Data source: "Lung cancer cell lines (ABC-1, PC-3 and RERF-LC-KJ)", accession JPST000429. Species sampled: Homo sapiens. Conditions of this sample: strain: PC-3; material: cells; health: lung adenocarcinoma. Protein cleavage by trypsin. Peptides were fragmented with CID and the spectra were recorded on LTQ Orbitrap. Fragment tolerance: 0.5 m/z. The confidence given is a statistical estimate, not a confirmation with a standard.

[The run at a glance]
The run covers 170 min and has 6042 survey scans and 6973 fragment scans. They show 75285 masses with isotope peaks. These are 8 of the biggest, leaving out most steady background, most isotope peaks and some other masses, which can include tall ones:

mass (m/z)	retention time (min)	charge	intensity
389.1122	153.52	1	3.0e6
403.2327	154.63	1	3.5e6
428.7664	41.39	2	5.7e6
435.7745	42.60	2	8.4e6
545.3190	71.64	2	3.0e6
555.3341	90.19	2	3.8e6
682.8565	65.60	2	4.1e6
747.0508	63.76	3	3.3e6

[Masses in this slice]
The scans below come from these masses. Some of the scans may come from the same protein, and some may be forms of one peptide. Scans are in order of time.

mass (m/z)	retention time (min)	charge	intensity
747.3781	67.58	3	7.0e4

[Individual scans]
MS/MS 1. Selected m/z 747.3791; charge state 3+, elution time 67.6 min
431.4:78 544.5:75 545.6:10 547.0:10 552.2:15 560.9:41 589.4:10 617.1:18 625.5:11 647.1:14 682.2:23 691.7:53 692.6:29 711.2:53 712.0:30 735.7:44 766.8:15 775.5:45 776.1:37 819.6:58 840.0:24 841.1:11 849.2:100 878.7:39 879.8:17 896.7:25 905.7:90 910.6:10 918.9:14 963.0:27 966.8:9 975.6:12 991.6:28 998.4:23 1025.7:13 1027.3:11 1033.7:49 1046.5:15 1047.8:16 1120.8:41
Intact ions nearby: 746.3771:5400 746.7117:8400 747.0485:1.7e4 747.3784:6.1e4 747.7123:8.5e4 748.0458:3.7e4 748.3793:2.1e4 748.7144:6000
Proposed peptide: unknown

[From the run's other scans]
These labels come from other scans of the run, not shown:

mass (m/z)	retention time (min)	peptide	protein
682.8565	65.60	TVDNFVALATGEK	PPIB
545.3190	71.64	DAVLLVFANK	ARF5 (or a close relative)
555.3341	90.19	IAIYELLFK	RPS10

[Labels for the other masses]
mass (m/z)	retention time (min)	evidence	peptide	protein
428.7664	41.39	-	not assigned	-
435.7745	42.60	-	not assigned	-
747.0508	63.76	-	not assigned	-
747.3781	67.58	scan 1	not assigned	-
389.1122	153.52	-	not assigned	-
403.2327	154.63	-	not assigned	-